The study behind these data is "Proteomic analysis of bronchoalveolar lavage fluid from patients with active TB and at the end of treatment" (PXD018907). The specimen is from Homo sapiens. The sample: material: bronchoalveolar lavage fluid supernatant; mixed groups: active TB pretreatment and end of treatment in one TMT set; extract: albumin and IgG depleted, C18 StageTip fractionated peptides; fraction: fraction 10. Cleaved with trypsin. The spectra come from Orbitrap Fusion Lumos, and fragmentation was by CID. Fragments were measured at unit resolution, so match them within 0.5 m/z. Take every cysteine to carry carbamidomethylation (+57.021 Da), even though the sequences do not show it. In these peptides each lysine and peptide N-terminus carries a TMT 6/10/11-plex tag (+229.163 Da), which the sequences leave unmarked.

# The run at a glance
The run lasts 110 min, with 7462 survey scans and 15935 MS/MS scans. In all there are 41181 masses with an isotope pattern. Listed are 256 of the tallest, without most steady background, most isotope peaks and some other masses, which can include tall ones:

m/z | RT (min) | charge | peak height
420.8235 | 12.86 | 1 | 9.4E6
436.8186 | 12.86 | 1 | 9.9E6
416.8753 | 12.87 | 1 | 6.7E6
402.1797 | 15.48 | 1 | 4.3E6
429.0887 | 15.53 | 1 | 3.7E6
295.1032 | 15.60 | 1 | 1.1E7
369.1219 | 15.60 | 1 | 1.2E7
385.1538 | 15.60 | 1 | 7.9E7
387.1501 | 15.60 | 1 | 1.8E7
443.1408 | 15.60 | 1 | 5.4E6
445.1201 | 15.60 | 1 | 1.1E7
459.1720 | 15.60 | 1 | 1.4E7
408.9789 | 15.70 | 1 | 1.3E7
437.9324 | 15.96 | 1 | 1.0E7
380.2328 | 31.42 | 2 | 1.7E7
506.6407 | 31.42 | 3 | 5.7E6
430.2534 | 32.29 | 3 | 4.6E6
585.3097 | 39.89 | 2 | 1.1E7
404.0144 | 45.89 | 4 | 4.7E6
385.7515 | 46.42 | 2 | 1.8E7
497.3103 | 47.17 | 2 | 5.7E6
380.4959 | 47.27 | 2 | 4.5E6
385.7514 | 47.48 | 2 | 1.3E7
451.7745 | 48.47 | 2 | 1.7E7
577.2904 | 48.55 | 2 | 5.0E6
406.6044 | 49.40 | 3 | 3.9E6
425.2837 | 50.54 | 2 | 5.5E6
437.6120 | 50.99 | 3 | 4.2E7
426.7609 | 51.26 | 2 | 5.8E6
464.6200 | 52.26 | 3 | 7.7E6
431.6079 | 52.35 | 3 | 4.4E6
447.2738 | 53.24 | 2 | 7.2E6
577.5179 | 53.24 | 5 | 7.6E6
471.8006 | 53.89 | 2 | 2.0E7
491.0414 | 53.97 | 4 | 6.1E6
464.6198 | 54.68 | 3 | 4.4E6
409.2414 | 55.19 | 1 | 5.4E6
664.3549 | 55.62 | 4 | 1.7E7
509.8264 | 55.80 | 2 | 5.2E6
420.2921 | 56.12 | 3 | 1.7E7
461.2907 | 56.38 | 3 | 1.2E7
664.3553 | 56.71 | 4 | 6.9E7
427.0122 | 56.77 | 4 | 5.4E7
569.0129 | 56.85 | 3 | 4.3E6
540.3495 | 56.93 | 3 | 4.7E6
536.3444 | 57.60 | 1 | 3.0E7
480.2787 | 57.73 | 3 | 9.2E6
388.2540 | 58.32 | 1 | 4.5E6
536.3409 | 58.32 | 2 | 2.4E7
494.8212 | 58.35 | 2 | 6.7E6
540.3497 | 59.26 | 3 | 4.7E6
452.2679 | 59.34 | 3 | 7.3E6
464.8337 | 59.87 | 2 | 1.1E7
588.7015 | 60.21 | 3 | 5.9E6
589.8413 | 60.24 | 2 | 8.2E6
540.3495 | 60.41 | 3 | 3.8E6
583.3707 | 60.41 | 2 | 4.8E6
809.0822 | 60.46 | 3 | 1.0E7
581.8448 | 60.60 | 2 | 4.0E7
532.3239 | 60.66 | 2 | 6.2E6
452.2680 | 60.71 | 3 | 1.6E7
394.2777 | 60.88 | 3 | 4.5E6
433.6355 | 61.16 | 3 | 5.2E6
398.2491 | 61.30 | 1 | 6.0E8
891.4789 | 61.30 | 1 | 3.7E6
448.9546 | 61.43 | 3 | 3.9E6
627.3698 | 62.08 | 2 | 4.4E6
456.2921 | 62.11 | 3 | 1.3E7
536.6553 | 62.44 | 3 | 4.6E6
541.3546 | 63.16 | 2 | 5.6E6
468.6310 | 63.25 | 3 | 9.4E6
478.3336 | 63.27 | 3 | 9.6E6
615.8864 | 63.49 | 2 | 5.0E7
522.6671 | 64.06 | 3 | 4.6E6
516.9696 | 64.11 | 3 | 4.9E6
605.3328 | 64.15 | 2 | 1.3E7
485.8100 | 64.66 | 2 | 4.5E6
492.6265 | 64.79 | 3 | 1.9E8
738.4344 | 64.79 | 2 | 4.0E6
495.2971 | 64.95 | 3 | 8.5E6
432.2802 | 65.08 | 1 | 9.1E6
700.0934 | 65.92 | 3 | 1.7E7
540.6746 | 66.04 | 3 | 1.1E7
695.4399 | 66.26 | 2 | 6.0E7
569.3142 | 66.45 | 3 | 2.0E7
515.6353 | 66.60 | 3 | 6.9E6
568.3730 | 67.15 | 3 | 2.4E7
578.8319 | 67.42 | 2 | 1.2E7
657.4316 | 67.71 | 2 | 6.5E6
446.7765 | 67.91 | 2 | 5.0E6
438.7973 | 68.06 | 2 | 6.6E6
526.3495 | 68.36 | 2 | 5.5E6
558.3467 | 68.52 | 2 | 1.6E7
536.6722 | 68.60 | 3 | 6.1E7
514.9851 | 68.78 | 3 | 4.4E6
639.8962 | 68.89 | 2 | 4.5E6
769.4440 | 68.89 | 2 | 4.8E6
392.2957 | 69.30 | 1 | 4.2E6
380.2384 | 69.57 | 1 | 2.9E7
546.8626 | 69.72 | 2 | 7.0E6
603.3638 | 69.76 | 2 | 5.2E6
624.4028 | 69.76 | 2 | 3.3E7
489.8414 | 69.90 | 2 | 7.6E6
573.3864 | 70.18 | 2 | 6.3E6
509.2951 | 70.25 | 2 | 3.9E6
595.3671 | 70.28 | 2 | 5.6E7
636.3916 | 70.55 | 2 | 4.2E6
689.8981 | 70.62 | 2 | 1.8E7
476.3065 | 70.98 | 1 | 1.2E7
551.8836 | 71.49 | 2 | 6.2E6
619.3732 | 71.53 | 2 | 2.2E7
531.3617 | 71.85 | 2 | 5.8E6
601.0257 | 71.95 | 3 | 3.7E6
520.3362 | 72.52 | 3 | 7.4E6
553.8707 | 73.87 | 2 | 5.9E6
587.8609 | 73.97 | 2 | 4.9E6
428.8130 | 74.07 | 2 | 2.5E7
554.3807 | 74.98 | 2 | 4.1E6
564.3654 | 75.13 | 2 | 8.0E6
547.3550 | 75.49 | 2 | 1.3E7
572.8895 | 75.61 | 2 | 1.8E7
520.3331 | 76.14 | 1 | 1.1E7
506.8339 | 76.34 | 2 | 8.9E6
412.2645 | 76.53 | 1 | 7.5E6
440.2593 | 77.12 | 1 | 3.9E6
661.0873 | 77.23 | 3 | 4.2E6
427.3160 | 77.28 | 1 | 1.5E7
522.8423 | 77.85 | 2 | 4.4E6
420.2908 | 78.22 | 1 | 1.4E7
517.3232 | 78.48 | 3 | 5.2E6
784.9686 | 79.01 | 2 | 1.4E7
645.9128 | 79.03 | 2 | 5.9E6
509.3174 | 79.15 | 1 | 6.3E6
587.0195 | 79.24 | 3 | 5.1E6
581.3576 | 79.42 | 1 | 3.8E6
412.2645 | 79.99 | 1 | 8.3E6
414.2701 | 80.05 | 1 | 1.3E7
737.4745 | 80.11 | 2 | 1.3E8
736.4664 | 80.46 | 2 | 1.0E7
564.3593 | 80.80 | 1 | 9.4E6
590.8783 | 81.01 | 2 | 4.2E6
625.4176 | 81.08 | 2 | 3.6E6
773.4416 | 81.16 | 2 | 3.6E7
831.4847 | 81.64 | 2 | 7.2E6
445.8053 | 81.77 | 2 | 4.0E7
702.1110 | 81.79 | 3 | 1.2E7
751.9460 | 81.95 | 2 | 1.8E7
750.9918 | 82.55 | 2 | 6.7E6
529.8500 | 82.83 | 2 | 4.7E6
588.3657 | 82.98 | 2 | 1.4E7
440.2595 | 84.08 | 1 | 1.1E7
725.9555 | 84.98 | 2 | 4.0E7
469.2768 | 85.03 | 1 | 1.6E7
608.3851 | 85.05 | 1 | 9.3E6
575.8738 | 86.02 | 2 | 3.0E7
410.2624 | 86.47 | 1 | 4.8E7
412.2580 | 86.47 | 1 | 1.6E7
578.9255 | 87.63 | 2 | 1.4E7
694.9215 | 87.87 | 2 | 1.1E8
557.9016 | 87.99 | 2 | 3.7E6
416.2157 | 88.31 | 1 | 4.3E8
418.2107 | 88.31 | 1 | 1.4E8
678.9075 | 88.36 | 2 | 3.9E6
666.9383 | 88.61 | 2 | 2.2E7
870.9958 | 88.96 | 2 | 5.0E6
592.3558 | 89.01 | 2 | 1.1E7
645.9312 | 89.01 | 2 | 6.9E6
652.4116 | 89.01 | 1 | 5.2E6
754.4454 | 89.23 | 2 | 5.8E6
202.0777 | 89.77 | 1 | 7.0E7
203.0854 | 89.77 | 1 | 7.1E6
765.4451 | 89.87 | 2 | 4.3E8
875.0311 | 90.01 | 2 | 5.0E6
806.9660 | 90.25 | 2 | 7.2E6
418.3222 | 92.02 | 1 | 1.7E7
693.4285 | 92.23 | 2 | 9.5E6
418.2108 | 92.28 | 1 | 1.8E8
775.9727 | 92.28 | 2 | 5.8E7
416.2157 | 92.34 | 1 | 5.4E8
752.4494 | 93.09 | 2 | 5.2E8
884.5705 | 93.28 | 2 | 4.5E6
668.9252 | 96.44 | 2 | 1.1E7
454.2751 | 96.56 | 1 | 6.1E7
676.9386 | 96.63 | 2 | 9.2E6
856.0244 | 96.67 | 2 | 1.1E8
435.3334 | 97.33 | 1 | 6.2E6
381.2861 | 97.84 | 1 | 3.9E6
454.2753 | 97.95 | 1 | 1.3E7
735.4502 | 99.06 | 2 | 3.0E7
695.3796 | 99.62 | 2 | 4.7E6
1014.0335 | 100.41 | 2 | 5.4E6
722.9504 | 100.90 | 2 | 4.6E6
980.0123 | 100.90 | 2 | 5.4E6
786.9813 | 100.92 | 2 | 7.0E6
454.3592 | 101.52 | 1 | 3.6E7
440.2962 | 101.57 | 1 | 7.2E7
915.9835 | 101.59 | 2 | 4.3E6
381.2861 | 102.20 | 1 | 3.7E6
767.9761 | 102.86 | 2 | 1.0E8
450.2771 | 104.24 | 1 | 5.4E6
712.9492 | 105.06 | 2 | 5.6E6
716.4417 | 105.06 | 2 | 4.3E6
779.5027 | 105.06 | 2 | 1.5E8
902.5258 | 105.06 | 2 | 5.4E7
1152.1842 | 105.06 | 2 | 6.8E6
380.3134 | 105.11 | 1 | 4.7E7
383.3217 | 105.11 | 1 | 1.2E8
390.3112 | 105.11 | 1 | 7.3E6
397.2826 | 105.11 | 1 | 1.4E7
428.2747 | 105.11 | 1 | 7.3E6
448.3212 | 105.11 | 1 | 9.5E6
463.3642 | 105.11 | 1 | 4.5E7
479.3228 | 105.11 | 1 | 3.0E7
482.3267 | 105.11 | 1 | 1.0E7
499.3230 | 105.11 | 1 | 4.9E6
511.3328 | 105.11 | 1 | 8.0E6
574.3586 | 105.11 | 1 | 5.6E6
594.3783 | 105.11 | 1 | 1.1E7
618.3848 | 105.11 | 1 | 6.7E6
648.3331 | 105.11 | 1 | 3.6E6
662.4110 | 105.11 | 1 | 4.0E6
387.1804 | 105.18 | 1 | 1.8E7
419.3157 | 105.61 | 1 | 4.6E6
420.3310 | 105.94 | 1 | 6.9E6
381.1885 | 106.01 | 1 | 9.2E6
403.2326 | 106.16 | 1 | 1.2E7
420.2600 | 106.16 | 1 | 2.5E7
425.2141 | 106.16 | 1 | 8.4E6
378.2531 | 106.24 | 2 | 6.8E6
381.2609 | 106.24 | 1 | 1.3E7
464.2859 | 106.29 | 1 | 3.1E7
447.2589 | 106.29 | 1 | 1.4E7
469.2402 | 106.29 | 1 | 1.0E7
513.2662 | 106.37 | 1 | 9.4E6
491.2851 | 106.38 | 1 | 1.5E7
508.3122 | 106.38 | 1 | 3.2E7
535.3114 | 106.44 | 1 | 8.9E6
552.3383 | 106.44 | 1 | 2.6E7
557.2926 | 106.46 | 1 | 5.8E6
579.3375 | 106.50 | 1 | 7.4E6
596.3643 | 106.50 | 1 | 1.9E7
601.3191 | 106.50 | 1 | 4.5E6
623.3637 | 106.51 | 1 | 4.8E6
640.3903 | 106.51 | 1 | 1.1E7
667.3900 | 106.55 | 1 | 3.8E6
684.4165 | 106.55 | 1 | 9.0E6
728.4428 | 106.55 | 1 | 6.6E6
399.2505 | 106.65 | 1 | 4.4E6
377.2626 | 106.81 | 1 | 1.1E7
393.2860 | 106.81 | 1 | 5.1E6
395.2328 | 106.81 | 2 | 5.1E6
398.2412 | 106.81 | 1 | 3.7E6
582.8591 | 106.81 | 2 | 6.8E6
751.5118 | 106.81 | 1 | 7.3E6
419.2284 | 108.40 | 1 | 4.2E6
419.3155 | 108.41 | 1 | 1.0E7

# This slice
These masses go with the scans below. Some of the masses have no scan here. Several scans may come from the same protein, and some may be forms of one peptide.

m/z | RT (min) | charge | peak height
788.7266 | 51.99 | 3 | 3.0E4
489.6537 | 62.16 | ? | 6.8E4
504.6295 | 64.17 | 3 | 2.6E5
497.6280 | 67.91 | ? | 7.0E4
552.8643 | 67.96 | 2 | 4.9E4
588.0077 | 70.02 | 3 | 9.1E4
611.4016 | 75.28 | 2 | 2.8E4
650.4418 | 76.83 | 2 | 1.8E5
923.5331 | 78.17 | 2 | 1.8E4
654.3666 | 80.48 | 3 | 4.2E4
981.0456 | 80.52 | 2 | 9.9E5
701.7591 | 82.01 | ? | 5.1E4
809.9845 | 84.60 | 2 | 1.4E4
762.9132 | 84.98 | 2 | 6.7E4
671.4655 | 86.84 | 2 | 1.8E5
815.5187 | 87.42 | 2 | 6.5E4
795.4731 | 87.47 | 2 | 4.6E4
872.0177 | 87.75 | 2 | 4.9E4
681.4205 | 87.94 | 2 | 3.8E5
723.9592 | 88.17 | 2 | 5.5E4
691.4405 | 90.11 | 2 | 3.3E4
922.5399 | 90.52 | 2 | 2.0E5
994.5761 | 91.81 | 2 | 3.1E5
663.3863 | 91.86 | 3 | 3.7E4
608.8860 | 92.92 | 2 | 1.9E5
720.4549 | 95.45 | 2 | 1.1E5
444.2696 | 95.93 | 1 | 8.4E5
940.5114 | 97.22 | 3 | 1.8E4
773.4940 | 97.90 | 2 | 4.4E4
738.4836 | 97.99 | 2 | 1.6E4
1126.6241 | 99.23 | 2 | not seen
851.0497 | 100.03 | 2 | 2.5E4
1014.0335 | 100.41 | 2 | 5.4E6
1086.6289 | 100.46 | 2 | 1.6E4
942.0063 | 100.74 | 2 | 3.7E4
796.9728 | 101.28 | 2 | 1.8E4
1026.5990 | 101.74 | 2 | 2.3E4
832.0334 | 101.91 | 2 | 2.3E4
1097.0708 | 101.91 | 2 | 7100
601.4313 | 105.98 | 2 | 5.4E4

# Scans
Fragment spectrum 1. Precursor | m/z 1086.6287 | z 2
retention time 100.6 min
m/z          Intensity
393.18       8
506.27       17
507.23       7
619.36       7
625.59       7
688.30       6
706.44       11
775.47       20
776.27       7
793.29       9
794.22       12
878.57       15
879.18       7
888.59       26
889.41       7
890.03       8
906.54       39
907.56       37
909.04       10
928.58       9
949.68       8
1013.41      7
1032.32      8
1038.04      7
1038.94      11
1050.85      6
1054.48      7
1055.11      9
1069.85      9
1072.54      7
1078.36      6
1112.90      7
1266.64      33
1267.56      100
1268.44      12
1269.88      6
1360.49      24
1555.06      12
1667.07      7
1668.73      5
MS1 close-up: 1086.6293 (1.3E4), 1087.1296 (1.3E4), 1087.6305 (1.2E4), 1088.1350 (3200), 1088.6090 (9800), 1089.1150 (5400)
Ion assignments:
y(6): 928.58
y(9) +PLQ: 1266.64
y(13): 1667.07
b(1) +Y: 393.18
b(2) +L: 506.27
b(3) +I: 619.36
b(4) +S: 706.44
b(5) +S: 793.29
b(6) +I: 906.54
b(4)-H2O: 688.30
b(5)-H2O: 775.47
b(6)-H2O: 888.59
a(6): 878.57
b(2) 13C: 507.23
b(5)-H2O 13C: 776.27
b(6)-H2O 13C: 889.41
Best match: YLISSIPLQGAFNYK
Conf.: 0.99
Source protein: Prolactin-inducible protein (PIP, P12273)

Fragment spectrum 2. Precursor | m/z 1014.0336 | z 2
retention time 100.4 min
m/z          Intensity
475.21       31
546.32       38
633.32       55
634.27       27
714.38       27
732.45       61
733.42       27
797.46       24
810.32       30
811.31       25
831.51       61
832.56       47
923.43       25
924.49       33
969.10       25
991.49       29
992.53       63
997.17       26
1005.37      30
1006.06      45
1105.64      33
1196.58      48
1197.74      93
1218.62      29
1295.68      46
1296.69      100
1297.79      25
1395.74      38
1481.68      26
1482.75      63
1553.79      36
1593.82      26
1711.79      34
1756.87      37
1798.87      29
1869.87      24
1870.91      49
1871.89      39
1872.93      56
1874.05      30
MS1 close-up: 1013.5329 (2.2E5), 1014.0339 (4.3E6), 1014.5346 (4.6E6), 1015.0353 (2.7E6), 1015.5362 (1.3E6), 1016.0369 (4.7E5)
Ion assignments:
y(6): 810.32
y(7) +L: 923.43
y(9) +CL: 1196.58
y(10) +V: 1295.68
y(12) +SV: 1481.68
b(3) +SGT: 475.21
b(4) +A: 546.32
b(5) +S: 633.32
b(6) +V: 732.45
b(7) +V: 831.51
b(8) +C: 991.49
b(6)-H2O: 714.38
precursor-H2O^2+: 1005.37
b(5) 13C: 634.27
b(6) 13C: 733.42
Best match: SGTASVVCLLNNFYPR
Conf.: 0.99
Source protein: Immunoglobulin kappa light chain (P0DOX7) (or a close relative)

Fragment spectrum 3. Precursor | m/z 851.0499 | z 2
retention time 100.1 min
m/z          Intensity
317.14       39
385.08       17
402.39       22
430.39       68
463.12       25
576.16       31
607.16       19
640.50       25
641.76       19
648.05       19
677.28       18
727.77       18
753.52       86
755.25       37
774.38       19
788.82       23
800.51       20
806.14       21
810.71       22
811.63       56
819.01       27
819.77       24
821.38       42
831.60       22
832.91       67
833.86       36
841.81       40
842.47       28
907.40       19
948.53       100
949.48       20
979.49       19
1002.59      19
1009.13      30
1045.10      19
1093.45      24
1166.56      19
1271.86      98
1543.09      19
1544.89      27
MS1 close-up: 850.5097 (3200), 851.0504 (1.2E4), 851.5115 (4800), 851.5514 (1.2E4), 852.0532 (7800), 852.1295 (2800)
Ion assignments:
y(2) +SK: 463.12
y(3) +L: 576.16
y(7): 948.53
y(10) +PLI: 1271.86
b(1) +S: 317.14
b(2) +L: 430.39
b(4) +PL: 640.50
b(5) +I: 753.52
b(7)-H2O: 907.40
a(2): 402.39
precursor-H2O^2+: 841.81
y(7) 13C: 949.48
Best match: SLPLITASILSK
Conf.: 0.98
Source protein: Thymidine phosphorylase (TYMP, P19971)

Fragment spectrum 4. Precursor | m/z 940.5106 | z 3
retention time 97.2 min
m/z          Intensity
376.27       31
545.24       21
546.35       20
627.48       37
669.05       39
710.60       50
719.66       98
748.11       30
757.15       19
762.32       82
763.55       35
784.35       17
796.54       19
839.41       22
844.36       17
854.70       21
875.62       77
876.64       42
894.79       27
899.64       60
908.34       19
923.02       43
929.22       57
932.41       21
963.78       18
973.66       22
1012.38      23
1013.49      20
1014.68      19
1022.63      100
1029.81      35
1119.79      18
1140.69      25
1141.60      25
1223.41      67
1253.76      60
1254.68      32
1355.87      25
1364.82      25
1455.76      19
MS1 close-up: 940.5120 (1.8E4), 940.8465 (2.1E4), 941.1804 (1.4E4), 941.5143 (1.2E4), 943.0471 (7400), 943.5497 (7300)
Ion assignments: -
Best match: unidentified

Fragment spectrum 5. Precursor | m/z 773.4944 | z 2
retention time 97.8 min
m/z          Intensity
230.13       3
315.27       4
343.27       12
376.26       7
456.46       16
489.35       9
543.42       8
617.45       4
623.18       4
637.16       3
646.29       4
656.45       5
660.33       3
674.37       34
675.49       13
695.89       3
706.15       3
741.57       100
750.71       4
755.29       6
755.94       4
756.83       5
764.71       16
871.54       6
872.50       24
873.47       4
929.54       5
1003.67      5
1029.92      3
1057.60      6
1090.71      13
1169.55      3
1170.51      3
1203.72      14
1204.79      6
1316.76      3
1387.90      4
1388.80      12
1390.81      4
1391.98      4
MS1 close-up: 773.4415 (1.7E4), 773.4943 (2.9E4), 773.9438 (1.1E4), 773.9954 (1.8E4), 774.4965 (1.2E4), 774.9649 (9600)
Ion assignments:
y(1) +K: 376.26
y(2) +L: 489.35
y(3) +Q: 617.45
y(7): 1003.67
y(8) +S: 1090.71
y(9) +I: 1203.72
b(1) +I: 343.27
b(2) +I: 456.46
b(3) +S: 543.42
b(7): 929.54
b(8) +Q: 1057.60
a(1): 315.27
b(4) or y(4): 674.37
b(6) or y(6): 872.50
precursor-H2O^2+: 764.71
y(9) 13C: 1204.79
Best match: IISMVVGQLK
Conf.: 0.99
Source protein: Nuclear transport factor 2 (NUTF2, P61970)

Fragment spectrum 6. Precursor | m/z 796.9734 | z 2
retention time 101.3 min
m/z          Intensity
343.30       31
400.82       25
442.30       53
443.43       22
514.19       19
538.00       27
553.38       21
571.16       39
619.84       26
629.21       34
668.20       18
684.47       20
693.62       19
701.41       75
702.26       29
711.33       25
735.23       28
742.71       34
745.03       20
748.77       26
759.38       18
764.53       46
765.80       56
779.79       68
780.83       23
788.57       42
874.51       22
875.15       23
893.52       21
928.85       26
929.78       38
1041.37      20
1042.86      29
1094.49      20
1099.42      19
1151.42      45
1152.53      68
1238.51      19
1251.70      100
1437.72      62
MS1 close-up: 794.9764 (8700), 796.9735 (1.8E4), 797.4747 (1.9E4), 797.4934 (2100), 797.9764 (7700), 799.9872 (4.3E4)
Ion assignments:
y(9): 1094.49
y(10) +G: 1151.42
b(1) +I: 343.30
b(2) +V: 442.30
b(5) +GAM: 701.41
y(7)-H2O: 874.51
b(2) 13C: 443.43
b(5) 13C: 702.26
Best match: IVGAMVQIITYR
Conf.: 0.99
Source protein: Myeloperoxidase (MPO, P05164)

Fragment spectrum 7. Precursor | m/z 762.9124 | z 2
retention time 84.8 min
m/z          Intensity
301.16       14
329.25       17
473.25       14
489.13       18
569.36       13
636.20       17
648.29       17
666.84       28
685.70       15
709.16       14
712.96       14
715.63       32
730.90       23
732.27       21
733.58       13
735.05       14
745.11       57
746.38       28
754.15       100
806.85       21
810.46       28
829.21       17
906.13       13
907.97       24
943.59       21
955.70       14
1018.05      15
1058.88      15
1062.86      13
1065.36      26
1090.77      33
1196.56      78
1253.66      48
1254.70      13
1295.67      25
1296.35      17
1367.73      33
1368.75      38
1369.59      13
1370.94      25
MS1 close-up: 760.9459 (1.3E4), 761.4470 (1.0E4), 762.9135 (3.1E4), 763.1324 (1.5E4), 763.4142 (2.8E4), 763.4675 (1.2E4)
Relative to scan 2, the neutral mass is about 502.24 Da lighter. Shared peaks include scan 2's y(6) and y(9). Shifted by that mass: scan 2's b(7) to 329.25 (b(1) here), b(8) to 489.13 (b(2) here).
Ion assignments:
y(6): 810.46
y(9) +CLL: 1196.56
b(1) +V: 329.25
b(2) +C: 489.13
b(4) +LL: 715.63
b(6) +NN: 943.59
b(7) +F: 1090.77
b(8) +Y: 1253.66
a(1): 301.16
precursor-H2O^2+: 754.15
b(8) 13C: 1254.70
Best match: VCLLNNFYPR
Conf.: 0.99
Source protein: Immunoglobulin kappa light chain (P0DOX7) (or a close relative)

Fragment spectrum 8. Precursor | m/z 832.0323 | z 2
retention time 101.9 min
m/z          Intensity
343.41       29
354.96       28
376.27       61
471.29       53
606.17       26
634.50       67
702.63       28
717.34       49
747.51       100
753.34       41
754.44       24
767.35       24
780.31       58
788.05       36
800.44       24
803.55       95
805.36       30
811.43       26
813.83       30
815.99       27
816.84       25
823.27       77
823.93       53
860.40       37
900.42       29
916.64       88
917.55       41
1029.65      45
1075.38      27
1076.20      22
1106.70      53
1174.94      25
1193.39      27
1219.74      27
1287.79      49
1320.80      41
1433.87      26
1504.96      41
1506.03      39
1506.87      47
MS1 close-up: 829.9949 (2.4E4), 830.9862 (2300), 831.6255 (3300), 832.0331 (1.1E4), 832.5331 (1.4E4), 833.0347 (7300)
Ion assignments:
y(1) +K: 376.27
y(4) +NVL: 702.63
y(5) +T: 803.55
y(6) +I: 916.64
y(7) +I: 1029.65
y(9) +QY: 1320.80
b(2) +LQ: 471.29
b(3) +Y: 634.50
b(4) +I: 747.51
b(5) +I: 860.40
b(9): 1287.79
precursor-H2O^2+: 823.27
y(6) 13C: 917.55
Best match: LQYIITNVLK
Conf.: 0.99
Source protein: Ubiquitin-conjugating enzyme E2 variant 3 (UEVLD, Q8IX04)

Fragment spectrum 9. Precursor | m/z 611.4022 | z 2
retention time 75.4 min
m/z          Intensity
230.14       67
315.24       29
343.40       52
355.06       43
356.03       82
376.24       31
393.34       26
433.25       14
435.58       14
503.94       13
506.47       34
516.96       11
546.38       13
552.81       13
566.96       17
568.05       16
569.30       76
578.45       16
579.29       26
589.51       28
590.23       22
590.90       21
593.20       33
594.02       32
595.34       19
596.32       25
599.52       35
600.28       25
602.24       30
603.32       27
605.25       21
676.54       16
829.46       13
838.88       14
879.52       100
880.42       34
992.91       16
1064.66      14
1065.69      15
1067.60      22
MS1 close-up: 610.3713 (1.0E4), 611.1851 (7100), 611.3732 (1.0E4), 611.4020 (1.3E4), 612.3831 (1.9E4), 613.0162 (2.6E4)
Ion assignments:
y(1) +K: 376.24
y(2) +G: 433.25
y(3) +I: 546.38
y(6) +IIG: 829.46
b(1) +Y: 393.34
b(2) +I: 506.47
b(4) +IG: 676.54
precursor-H2O^2+: 602.24
Best match: YIIGIGK
Conf.: 0.90
Source protein: Integrin alpha-L (ITGAL, P20701)

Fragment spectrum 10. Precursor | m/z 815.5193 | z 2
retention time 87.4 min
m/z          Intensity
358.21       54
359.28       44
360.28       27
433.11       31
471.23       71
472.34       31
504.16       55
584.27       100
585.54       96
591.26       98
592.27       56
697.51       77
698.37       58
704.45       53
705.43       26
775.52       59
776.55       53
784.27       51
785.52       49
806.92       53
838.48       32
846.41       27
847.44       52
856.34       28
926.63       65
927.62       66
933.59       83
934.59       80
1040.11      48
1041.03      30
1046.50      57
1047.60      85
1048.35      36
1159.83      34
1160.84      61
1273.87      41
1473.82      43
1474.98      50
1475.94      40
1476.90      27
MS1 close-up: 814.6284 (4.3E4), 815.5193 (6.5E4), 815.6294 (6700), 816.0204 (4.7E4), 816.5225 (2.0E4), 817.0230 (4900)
Ion assignments:
y(2) +GK: 433.11
y(3) +A: 504.16
y(4) +S: 591.26
y(5) +L: 704.45
y(6) +A: 775.52
y(7) +A: 846.41
y(8) +S: 933.59
y(9) +L: 1046.50
y(10) +L: 1159.83
b(1) +Q: 358.21
b(2) +L: 471.23
b(3) +L: 584.27
b(4) +L: 697.51
b(5) +S: 784.27
b(7) +AA: 926.63
precursor-H2O^2+: 806.92
b(2) 13C: 472.34
y(5) 13C: 705.43
Best match: QLLLSAALSAGK
Conf.: 0.99
Source protein: Chitinase-3-like protein 1 (CHI3L1, P36222)

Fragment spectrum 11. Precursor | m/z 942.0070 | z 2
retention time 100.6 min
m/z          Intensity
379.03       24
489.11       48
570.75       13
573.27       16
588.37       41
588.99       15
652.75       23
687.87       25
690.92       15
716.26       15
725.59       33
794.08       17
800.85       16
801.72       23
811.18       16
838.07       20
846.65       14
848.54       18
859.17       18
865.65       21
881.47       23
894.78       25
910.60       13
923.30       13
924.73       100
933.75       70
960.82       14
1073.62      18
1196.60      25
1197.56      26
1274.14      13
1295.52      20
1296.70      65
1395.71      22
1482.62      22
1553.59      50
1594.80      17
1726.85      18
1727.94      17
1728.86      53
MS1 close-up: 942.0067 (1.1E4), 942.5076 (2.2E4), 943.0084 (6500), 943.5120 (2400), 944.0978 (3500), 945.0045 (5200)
Compared with scan 2, this peptide measures about 144.05 Da lighter. The peaks in common include that scan's y(7), y(9) and y(10). Moved by the same mass: that scan's b(5) to 489.11 (b(3) here), b(6) to 588.37 (b(4) here).
Ion assignments:
y(7): 923.30
y(9) +CL: 1196.60
y(10) +V: 1295.52
b(3) +TAS: 489.11
b(4) +V: 588.37
b(8): 1073.62
b(12)-NH3: 1594.80
Best match: TASVVCLLNNFYPR
Conf.: 0.65
Also possible: none of these (0.35)
Source protein: Immunoglobulin kappa light chain (P0DOX7) (or a close relative), if the peptide is right

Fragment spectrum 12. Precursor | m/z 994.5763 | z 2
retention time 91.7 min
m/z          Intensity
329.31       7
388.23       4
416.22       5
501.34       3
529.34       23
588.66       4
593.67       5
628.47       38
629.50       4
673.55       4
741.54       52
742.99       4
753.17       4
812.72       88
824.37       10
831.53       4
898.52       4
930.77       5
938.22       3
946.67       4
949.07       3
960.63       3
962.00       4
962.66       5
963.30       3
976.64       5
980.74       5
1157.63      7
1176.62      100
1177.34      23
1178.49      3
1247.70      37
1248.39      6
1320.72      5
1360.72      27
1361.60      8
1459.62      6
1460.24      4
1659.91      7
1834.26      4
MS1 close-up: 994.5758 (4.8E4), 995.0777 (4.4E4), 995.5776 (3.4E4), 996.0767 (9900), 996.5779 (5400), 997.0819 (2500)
Ion assignments:
y(5): 824.37
y(9): 1176.62
y(10) +A: 1247.70
y(11) +L: 1360.72
y(14) +SLV: 1659.91
b(1) +V: 329.31
b(2) +S: 416.22
b(3) +L: 529.34
b(4) +V: 628.47
b(5) +L: 741.54
b(6) +A: 812.72
b(8) +PA: 980.74
b(8)-H2O: 962.66
a(2): 388.23
a(3): 501.34
b(4) 13C: 629.50
y(11) 13C: 1361.60
Best match: VSLVLAPALAACGCK
Conf.: 0.99
Source protein: Thymidine phosphorylase (TYMP, P19971)

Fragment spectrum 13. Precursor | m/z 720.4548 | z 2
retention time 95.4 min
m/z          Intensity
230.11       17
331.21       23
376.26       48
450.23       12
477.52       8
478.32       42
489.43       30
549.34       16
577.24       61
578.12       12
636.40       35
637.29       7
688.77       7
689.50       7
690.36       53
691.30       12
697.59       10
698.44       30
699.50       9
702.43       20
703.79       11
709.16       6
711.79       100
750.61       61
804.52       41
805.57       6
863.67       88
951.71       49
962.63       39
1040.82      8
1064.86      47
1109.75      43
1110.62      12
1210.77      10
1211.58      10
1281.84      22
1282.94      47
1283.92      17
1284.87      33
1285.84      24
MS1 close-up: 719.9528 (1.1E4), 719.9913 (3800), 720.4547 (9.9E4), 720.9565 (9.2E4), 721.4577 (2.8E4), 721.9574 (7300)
Ion assignments:
y(1) +K: 376.26
y(2) +I: 489.43
y(3) +F: 636.40
y(4) +N: 750.61
y(5) +L: 863.67
y(6) +V: 962.63
y(7) +F: 1109.75
b(1) +T: 331.21
b(2) +F: 478.32
b(3) +V: 577.24
b(4) +L: 690.36
b(5) +N: 804.52
b(6) +F: 951.71
b(7) +I: 1064.86
a(2): 450.23
a(3): 549.34
precursor-H2O^2+: 711.79
b(3) 13C: 578.12
y(3) 13C: 637.29
b(4) 13C: 691.30
b(5) 13C: 805.57
y(7) 13C: 1110.62
Best match: TFVLNFIK
Conf.: 0.99
Source protein: Vitamin K-dependent protein C (PROC, P04070)

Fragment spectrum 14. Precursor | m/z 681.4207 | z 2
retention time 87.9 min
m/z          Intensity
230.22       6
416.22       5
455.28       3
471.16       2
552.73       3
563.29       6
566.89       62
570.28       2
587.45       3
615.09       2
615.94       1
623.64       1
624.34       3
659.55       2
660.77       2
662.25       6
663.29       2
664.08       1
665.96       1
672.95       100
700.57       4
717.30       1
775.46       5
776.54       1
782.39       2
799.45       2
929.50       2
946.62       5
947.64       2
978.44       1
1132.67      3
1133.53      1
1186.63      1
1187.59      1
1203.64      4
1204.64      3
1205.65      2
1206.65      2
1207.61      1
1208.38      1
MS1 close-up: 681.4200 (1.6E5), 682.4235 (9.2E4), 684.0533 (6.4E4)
Ion assignments:
y(2) +PN: 230.22
y(3) +K: 587.45
y(4) +L: 700.57
y(5) +V: 799.45
y(6) +F: 946.62
b(1) +W: 416.22
b(2) +F: 563.29
b(3) +V: 662.25
b(4) +L: 775.46
b(5) +K: 1132.67
b(5)^2+: 566.89
b(3) 13C: 663.29
b(4) 13C: 776.54
y(6) 13C: 947.64
b(5) 13C: 1133.53
Best match: WFVLKPN
Conf.: 0.99
Source protein: Switch-associated protein 70 (SWAP70, Q9UH65)

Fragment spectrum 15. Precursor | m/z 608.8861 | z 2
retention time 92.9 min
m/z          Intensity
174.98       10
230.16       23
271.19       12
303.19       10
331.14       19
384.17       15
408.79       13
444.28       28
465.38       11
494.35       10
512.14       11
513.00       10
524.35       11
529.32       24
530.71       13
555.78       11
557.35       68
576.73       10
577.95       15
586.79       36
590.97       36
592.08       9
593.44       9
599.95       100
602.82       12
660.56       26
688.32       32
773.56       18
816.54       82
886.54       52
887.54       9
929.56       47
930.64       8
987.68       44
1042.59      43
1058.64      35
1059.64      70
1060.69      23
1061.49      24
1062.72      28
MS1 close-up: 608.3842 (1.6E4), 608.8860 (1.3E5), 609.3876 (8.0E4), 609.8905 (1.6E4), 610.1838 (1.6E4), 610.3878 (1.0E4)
Ion assignments:
y(1) +R: 174.98
y(4) +QLL: 529.32
y(6) +IM: 773.56
y(7) +L: 886.54
b(1) +T: 331.14
b(2) +L: 444.28
b(3) +I: 557.35
b(4) +M: 688.32
b(5) +Q: 816.54
b(6) +L: 929.56
b(7) +L: 1042.59
y(2)-NH3: 271.19
y(3)-NH3: 384.17
a(1): 303.19
precursor-H2O^2+: 599.95
y(7) 13C: 887.54
b(6) 13C: 930.64
Best match: TLIMQLLR
Conf.: 0.99
Source protein: 14-3-3 protein epsilon (YWHAE, P62258) (or a close relative)

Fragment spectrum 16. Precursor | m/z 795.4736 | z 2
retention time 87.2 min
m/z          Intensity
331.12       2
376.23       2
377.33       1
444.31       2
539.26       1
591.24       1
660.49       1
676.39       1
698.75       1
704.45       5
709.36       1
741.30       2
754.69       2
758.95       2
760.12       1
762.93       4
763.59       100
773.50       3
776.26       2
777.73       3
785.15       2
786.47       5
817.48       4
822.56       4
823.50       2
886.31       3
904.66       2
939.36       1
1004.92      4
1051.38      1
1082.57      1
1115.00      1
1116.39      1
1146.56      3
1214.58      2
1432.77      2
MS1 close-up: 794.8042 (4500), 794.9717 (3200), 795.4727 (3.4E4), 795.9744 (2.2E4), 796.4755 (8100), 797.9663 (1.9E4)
Ion assignments:
y(1) +K: 376.23
y(2) +Y: 539.26
y(4) +SM[+15.9949]: 773.50
y(5) +I: 886.31
y(7) +FI: 1146.56
b(2) +TI: 444.31
b(4) +FI: 704.45
b(5) +I: 817.48
b(8) +SM[+15.9949]Y: 1214.58
precursor-H2O^2+: 786.47
Best match: TIFIISM[+15.9949]YK
Conf.: 0.99
Source protein: Interleukin-18 (IL18, Q14116)

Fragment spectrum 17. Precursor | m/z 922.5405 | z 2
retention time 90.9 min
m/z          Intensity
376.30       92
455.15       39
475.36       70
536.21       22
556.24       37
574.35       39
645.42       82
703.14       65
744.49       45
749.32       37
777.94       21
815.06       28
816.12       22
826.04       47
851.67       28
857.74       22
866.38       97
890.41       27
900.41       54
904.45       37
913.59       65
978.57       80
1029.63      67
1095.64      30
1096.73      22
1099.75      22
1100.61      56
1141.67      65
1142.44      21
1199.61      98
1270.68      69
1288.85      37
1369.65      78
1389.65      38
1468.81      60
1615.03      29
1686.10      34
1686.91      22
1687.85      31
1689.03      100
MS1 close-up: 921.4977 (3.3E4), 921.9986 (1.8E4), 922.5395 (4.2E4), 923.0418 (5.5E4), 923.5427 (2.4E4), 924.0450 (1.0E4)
Ion assignments:
y(1) +K: 376.30
y(2) +V: 475.36
y(3) +V: 574.35
y(4) +A: 645.42
y(5) +V: 744.49
y(7) +YA: 978.57
y(8) +Y: 1141.67
y(9) +F: 1288.85
y(10) +T: 1389.65
b(2) +PQ: 455.15
b(3) +T: 556.24
b(5) +FY: 866.38
b(6) +Y: 1029.63
b(7) +A: 1100.61
b(8) +V: 1199.61
b(9) +A: 1270.68
b(10) +V: 1369.65
b(11) +V: 1468.81
precursor-H2O^2+: 913.59
Best match: PQTFYYAVAVVK
Conf.: 0.99
Source protein: Serotransferrin (TF, P02787)

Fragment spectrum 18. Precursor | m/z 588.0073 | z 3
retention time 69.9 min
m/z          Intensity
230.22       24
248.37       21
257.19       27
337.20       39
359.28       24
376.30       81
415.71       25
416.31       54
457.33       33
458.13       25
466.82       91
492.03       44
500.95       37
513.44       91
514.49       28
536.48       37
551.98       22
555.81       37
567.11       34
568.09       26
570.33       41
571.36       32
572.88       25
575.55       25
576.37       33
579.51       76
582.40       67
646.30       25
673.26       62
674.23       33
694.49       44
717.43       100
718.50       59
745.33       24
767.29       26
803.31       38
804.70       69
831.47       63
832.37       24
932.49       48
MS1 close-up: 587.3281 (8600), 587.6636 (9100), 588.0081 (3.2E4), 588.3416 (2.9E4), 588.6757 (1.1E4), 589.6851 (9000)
Ion assignments:
y(1) +K: 376.30
y(2) +H: 513.44
y(2)^2+: 257.19
y(3) +C: 673.26
y(3)^2+: 337.20
y(5) +SA: 831.47
y(6) +T: 932.49
b(4): 646.30
b(6)^2+ +AI: 415.71
b(7)-H2O^2+: 457.33
b(8)-H2O^2+: 500.95
b(9)-H2O^2+: 536.48
y(1)-NH3 or b(5)^2+: 359.28
b(5) or y(11)^2+: 717.43
precursor-H2O^3+: 582.40
y(2) 13C: 514.49
y(3) 13C: 674.23
y(5) 13C: 832.37
Best match: VFVAAITSACHK
Conf.: 0.99
Source protein: Protein S100-P (S100P, P25815)

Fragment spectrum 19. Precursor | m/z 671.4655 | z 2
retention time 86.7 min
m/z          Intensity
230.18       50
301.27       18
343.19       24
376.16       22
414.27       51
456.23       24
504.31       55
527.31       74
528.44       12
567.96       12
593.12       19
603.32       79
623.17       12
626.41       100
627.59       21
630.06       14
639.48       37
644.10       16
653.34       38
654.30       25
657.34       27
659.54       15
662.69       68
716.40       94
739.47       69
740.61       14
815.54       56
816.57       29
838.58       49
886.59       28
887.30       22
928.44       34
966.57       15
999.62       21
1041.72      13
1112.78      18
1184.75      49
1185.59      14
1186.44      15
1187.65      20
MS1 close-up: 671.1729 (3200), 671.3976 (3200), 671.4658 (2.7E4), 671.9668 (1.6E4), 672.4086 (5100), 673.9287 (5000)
Ion assignments:
y(1) +K: 376.16
y(2) +Q: 504.31
y(3) +V: 603.32
y(4) +L: 716.40
y(5) +V: 815.54
y(6) +L: 928.44
y(7) +L: 1041.72
b(1) +A: 301.27
b(2) +L: 414.27
b(3) +L: 527.31
b(4) +V: 626.41
b(5) +L: 739.47
b(6) +V: 838.58
b(7) +Q: 966.57
precursor-H2O^2+: 662.69
b(3) 13C: 528.44
b(4) 13C: 627.59
b(5) 13C: 740.61
y(5) 13C: 816.57
Best match: ALLVLVQK
Conf.: 0.99
Source protein: BPI fold-containing family B member 2 (BPIFB2, Q8N4F0)

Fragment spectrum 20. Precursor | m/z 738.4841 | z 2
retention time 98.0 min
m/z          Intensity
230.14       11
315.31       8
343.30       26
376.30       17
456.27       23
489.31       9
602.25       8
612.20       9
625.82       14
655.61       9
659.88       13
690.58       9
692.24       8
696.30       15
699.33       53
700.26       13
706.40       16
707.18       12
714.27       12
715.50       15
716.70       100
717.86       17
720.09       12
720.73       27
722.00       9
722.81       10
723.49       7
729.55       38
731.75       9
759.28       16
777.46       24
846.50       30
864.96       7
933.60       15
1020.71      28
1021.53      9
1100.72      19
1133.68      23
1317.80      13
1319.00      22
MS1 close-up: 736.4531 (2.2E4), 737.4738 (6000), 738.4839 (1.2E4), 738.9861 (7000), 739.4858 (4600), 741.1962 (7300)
Ion assignments:
y(1) +K: 376.30
y(2) +L: 489.31
y(4) +PL: 699.33
y(5) +F: 846.50
y(6) +S: 933.60
y(7) +S: 1020.71
y(8) +I: 1133.68
b(1) +L: 343.30
b(2) +I: 456.27
b(5) +SSF: 777.46
b(8) +PLL: 1100.72
a(1): 315.31
precursor-H2O^2+: 729.55
y(4) 13C: 700.26
y(7) 13C: 1021.53
Best match: LISSFPLLK
Conf.: 0.99
Source protein: Glutathione S-transferase A1 (GSTA1, P08263) (or a close relative)

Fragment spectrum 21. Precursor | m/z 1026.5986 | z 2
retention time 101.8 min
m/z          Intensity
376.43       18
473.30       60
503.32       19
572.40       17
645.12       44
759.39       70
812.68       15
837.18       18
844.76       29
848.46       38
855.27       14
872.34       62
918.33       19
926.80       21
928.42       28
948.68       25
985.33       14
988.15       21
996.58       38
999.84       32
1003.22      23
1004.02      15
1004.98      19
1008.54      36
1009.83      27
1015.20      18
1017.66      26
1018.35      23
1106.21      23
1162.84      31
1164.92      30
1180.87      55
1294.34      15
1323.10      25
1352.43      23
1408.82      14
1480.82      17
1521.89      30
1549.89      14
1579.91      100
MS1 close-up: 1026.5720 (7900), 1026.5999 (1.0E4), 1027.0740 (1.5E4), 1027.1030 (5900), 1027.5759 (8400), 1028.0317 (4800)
Ion assignments:
y(1) +K: 376.43
y(2) +P: 473.30
y(3) +V: 572.40
y(11): 1408.82
y(12) +L: 1521.89
b(6): 848.46
b(12): 1480.82
b(13) +V: 1579.91
a(3): 503.32
precursor-H2O^2+: 1017.66
Best match: STILGFVSNFGQVPK
Conf.: 0.99
Source protein: WD repeat- and FYVE domain-containing protein 4 (WDFY4, Q6ZS81)

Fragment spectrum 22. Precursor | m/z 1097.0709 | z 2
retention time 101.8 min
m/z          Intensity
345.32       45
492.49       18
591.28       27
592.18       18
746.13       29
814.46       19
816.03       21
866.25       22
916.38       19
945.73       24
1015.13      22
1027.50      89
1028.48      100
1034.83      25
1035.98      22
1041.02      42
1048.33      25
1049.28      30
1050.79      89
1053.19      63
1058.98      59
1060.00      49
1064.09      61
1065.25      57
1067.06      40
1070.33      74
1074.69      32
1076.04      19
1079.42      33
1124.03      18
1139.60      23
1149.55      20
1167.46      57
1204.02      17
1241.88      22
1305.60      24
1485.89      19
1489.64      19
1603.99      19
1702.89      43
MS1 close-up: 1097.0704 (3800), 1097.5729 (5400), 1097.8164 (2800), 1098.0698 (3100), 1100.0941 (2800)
Ion assignments:
y(6): 746.13
y(9) +PAL: 1027.50
y(11) +TL: 1241.88
b(1) +D: 345.32
b(2) +F: 492.49
b(3) +V: 591.28
b(7): 1053.19
b(8)-NH3: 1149.55
Best match: DFVNCSTLPALNLASWR
Conf.: 0.90
Source protein: Myeloperoxidase (MPO, P05164)

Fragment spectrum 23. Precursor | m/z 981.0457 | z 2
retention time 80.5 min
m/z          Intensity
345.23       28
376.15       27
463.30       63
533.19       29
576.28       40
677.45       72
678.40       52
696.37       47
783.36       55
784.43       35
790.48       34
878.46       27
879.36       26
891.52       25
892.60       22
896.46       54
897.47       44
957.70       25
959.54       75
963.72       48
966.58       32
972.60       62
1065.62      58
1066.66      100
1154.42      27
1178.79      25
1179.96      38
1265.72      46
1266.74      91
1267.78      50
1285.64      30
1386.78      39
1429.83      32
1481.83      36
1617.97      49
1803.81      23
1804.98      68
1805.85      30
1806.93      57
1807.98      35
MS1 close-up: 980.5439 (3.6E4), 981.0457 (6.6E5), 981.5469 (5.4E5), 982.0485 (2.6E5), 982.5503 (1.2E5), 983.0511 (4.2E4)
Ion assignments:
y(1) +K: 376.15
y(2) +S: 463.30
y(3) +L: 576.28
y(4) +T: 677.45
y(5) +L: 790.48
y(6) +T: 891.52
y(8) +SS: 1065.62
y(9) +L: 1178.79
y(10) +S: 1265.72
b(1) +D: 345.23
b(3) +ST: 533.19
b(4) +Y: 696.37
b(5) +S: 783.36
b(6) +L: 896.46
b(6)-H2O: 878.46
b(5) 13C: 784.43
Best match: DSTYSLSSTLTLSK
Conf.: 0.99
Source protein: Immunoglobulin kappa light chain (P0DOX7) (or a close relative)

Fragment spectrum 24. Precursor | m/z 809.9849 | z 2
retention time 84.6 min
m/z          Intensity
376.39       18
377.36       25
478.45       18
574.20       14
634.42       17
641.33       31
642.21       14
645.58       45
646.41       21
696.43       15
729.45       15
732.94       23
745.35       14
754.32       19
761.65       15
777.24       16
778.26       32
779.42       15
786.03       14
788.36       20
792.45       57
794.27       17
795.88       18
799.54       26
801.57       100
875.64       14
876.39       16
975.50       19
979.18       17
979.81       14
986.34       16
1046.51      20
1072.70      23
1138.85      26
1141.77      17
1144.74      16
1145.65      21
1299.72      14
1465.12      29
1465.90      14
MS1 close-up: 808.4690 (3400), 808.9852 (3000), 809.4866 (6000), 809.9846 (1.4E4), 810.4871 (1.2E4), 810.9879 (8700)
Against scan 17, this peptide measures about 225.11 Da lighter. The peaks in common include scan 17's y(1), y(4) and y(8). Shifted by that mass: that scan's b(5) to 641.33 (b(3) here), b(7) to 875.64 (b(5) here), b(10) to 1144.74 (b(8) here).
Ion assignments:
y(1) +K: 376.39
y(4) +AVV: 645.58
y(8): 1141.77
b(2) +TF: 478.45
b(3) +Y: 641.33
b(5) +YA: 875.64
b(8) +VAV: 1144.74
b(3) 13C: 642.21
y(4) 13C: 646.41
Best match: TFYYAVAVVK
Conf.: 0.99
Source protein: Serotransferrin (TF, P02787)

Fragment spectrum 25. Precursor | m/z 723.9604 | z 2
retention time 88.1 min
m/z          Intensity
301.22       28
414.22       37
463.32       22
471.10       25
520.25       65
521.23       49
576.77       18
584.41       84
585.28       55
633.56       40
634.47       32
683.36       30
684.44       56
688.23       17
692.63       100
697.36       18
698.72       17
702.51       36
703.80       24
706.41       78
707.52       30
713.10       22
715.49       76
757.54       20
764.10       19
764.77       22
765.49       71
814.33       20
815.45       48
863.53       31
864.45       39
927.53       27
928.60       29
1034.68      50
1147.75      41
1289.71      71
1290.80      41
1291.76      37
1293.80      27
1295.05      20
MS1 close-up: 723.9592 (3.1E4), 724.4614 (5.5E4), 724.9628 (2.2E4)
Ion assignments:
y(2) +SK: 463.32
y(3) +G: 520.25
y(4) +L: 633.56
y(6) +VM: 863.53
b(1) +A: 301.22
b(2) +L: 414.22
b(3) +G: 471.10
b(4) +L: 584.41
b(5) +V: 683.36
b(6) +M: 814.33
b(7) +L: 927.53
Best match: ALGLVMLGSK
Conf.: 0.99
Source protein: 26S proteasome non-ATPase regulatory subunit 1 (PSMD1, Q99460)

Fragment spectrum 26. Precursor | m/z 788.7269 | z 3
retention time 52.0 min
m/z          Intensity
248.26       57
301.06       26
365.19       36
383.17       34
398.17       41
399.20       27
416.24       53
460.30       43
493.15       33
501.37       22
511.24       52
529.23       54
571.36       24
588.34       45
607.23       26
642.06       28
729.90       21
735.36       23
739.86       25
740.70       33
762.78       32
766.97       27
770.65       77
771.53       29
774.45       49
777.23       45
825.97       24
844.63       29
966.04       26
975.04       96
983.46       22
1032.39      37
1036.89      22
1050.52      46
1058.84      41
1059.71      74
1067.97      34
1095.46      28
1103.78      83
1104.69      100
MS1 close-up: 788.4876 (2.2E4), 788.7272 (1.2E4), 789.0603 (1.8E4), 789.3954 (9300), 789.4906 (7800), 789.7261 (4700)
Ion assignments: -
Best match: unknown

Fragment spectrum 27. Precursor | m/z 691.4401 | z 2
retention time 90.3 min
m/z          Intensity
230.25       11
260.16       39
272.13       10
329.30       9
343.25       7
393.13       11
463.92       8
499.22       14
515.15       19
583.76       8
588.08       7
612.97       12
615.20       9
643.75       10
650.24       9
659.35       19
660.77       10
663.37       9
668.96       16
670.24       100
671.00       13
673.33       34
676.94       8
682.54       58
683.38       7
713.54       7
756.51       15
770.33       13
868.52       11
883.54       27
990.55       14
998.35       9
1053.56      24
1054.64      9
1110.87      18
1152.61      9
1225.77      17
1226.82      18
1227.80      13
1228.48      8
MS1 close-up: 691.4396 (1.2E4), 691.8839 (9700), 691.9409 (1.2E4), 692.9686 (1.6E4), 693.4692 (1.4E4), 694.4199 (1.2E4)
Ion assignments:
y(2) +PR: 272.13
y(8): 770.33
y(9) +L: 883.54
y(11) +GI: 1053.56
b(1) +V: 329.30
b(3) +GI: 499.22
b(6) +LSG: 756.51
b(10): 1110.87
precursor-H2O^2+: 682.54
y(11) 13C: 1054.64
Best match: VGILSGLGALPR
Conf.: 0.99
Source protein: FRAS1-related extracellular matrix protein 2 (FREM2, Q5SZK8)

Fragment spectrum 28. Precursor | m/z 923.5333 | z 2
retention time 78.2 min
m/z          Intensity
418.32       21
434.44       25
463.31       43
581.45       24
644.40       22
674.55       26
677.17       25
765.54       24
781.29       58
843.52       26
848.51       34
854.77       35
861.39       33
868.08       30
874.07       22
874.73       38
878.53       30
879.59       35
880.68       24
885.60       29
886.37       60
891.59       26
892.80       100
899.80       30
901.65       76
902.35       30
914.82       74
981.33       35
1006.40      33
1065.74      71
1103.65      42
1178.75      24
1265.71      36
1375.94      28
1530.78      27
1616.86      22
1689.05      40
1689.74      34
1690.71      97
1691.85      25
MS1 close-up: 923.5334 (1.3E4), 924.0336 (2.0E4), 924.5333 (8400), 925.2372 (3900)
Against scan 23, this peptide measures about 115.02 Da lighter. The peaks in common include scan 23's y(2), y(4), y(6), y(8), y(9) and y(10). Shifted by that mass: scan 23's b(3) to 418.32 (b(2) here), b(4) to 581.45 (b(3) here), b(6) to 781.29 (b(5) here).
Ion assignments:
y(2) +SK: 463.31
y(4) +TL: 677.17
y(6) +TL: 891.59
y(8) +SS: 1065.74
y(9) +L: 1178.75
y(10) +S: 1265.71
y(12)^2+ +TY: 765.54
b(2) +ST: 418.32
b(3) +Y: 581.45
b(5) +SL: 781.29
precursor-H2O^2+: 914.82
Best match: STYSLSSTLTLSK
Conf.: 0.99
Source protein: Immunoglobulin kappa light chain (P0DOX7) (or a close relative)

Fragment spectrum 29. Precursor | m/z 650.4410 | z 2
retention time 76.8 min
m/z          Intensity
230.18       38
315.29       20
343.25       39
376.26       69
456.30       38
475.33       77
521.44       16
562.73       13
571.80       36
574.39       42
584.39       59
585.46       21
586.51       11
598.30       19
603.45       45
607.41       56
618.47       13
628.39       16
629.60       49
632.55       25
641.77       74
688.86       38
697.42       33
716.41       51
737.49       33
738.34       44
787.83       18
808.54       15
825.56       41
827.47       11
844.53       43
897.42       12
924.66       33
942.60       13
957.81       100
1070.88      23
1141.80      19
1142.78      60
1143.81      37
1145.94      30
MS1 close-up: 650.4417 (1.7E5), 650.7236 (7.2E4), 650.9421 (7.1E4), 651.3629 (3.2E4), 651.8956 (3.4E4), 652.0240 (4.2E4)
Ion assignments:
y(1) +K: 376.26
y(3) +LN: 603.45
y(4) +L: 716.41
y(5) +Q: 844.53
y(6) +L: 957.81
b(1) +L: 343.25
b(2) +L: 456.30
b(3) +Q: 584.39
b(4) +L: 697.42
b(6) +LN: 924.66
y(5)-NH3: 827.47
a(1): 315.29
precursor-H2O^2+: 641.77
b(3) 13C: 585.46
Best match: LLQLLNK
Conf.: 0.50
Also possible: IIQIINK (0.50)
Mass alone cannot separate the I and L versions.
Source protein: 55 kDa erythrocyte membrane protein (MPP1, Q00013) (or a close relative)

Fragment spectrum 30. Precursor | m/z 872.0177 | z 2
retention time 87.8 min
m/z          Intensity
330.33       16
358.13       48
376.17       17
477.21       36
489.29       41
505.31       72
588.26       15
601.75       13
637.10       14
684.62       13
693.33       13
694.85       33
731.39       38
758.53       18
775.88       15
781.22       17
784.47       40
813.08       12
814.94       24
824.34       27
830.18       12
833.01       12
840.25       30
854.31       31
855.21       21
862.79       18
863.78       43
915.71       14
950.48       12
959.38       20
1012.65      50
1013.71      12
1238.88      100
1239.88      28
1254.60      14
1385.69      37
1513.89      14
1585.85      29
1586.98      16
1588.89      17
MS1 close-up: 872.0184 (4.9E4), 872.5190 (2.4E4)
Ion assignments:
y(1) +K: 376.17
y(2) +L: 489.29
y(3) +V: 588.26
y(5) +PV: 784.47
y(6) +M: 915.71
y(7) +P: 1012.65
y(9) +PE: 1238.88
y(10) +F: 1385.69
y(10)^2+: 693.33
b(1) +Q: 358.13
b(2) +F: 505.31
b(4) +PE: 731.39
b(6) +PM: 959.38
b(9) +PVV: 1254.60
a(2): 477.21
precursor-H2O^2+: 862.79
precursor-NH3^2+: 863.78
y(7) 13C: 1013.71
y(9) 13C: 1239.88
Best match: QFPEPMPVVLK
Conf.: 0.99
Source protein: BPI fold-containing family B member 2 (BPIFB2, Q8N4F0)

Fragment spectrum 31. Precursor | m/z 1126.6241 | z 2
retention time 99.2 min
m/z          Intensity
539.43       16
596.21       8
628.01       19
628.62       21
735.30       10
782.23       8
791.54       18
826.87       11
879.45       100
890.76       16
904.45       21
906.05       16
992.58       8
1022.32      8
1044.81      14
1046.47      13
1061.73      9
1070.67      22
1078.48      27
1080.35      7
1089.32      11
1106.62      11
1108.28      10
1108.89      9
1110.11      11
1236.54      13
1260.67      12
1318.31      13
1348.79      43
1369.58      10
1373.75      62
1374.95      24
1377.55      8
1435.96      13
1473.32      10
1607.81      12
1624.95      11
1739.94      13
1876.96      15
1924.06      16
Ion assignments:
y(2) +YK: 539.43
y(3) +G: 596.21
y(5) +PW: 879.45
y(6) +L: 992.58
y(7) +N: 1106.62
y(9) +NQ: 1348.79
y(11) +YI: 1624.95
y(12) +D: 1739.94
y(14) +AI: 1924.06
b(4): 628.62
b(5) +Y: 791.54
b(6) +I: 904.45
b(9) +NQN: 1260.67
b(10) +L: 1373.75
b(14): 1876.96
y(11)-NH3: 1607.81
Best match: VAIDYINQNLPWGYK
Conf.: 0.99
Source protein: Alpha-2-HS-glycoprotein (AHSG, P02765)

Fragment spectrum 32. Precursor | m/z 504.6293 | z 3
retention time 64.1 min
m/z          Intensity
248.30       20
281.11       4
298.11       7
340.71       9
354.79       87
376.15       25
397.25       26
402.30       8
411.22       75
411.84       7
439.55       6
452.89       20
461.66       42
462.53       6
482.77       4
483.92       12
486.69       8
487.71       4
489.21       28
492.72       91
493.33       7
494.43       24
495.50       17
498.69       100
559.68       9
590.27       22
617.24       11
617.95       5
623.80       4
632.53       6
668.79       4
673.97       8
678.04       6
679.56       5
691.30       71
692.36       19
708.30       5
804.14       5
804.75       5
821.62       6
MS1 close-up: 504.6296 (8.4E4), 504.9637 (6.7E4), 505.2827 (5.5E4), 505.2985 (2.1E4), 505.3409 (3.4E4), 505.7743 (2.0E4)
Ion assignments:
y(1) +K: 376.15
y(2) +L: 489.21
y(4) +MA: 691.30
b(5)^2+: 411.22
b(5)-H2O^2+: 402.30
precursor-H2O^3+: 498.69
y(4) 13C: 692.36
Best match: FEAIMMALK
Conf.: 0.95
Source protein: BTB/POZ domain-containing protein KCTD4 (KCTD4, Q8WVF5)

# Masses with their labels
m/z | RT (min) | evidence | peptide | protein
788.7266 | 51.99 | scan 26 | not assigned | -
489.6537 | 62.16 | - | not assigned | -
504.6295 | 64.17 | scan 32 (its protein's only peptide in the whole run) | FEAIMMALK | KCTD4 (rests on one peptide)
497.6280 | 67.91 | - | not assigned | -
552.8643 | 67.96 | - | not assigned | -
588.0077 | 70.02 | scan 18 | VFVAAITSACHK | S100P
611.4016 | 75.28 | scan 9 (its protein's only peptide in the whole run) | YIIGIGK | ITGAL (rests on one peptide)
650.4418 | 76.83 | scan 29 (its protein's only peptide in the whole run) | LLQLLNK (I or L uncertain) | MPP1 (or a close relative) (rests on one peptide)
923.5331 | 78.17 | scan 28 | STYSLSSTLTLSK | Immunoglobulin kappa light chain (P0DOX7) (or a close relative)
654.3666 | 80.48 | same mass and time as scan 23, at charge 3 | DSTYSLSSTLTLSK | Immunoglobulin kappa light chain (P0DOX7) (or a close relative)
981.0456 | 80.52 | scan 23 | DSTYSLSSTLTLSK | Immunoglobulin kappa light chain (P0DOX7) (or a close relative)
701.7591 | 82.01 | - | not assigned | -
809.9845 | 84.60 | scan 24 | TFYYAVAVVK | TF
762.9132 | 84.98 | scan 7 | VCLLNNFYPR | Immunoglobulin kappa light chain (P0DOX7) (or a close relative)
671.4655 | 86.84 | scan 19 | ALLVLVQK | BPIFB2
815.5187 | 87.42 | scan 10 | QLLLSAALSAGK | CHI3L1
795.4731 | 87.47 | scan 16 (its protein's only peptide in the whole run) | TIFIISM[+15.9949]YK | IL18 (rests on one peptide)
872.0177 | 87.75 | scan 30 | QFPEPMPVVLK | BPIFB2
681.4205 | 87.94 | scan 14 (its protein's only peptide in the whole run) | WFVLKPN | SWAP70 (rests on one peptide)
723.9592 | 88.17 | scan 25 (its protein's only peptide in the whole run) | ALGLVMLGSK | PSMD1 (rests on one peptide)
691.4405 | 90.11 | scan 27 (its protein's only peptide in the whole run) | VGILSGLGALPR | FREM2 (rests on one peptide)
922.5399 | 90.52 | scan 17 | PQTFYYAVAVVK | TF
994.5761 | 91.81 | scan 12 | VSLVLAPALAACGCK | TYMP
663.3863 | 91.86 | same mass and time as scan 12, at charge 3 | VSLVLAPALAACGCK | TYMP
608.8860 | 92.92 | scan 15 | TLIMQLLR | YWHAE (or a close relative)
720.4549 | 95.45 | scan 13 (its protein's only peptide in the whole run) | TFVLNFIK | PROC (rests on one peptide)
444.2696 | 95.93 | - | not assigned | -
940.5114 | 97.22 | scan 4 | not assigned | -
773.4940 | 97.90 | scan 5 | IISMVVGQLK | NUTF2
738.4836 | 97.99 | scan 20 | LISSFPLLK | GSTA1 (or a close relative)
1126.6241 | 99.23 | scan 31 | VAIDYINQNLPWGYK | AHSG
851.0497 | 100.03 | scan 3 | SLPLITASILSK | TYMP
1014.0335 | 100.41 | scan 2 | SGTASVVCLLNNFYPR | Immunoglobulin kappa light chain (P0DOX7) (or a close relative)
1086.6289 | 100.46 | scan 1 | YLISSIPLQGAFNYK | PIP
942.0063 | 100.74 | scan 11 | TASVVCLLNNFYPR (uncertain) | Immunoglobulin kappa light chain (P0DOX7) (or a close relative), if the peptide is right
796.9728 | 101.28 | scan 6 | IVGAMVQIITYR | MPO
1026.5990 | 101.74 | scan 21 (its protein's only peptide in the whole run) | STILGFVSNFGQVPK | WDFY4 (rests on one peptide)
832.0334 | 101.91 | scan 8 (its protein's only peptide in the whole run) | LQYIITNVLK | UEVLD (rests on one peptide)
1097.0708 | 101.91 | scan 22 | DFVNCSTLPALNLASWR | MPO
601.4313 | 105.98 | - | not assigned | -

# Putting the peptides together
- Scans 2, 7, 23 and 28: 4 peptides of Immunoglobulin kappa light chain (P0DOX7). These scans cover residues 127-142 and 170-183 of its 214 residues. Each could also come from a close relative. Scan 11 may belong here too.
- Scans 3 and 12: 2 peptides of Thymidine phosphorylase (TYMP, P19971). These scans cover residues 125-139 and 210-221 of its 482 residues.
- Scans 6 and 22: 2 peptides of Myeloperoxidase (MPO, P05164). These scans cover residues 449-460 and 726-742 of its 745 residues.
- Scans 17 and 24: 2 peptides of Serotransferrin (TF, P02787). These scans cover residues 110-121 of its 698 residues.
- Scans 19 and 30: 2 peptides of BPI fold-containing family B member 2 (BPIFB2, Q8N4F0). These scans cover residues 156-163 and 307-317 of its 458 residues.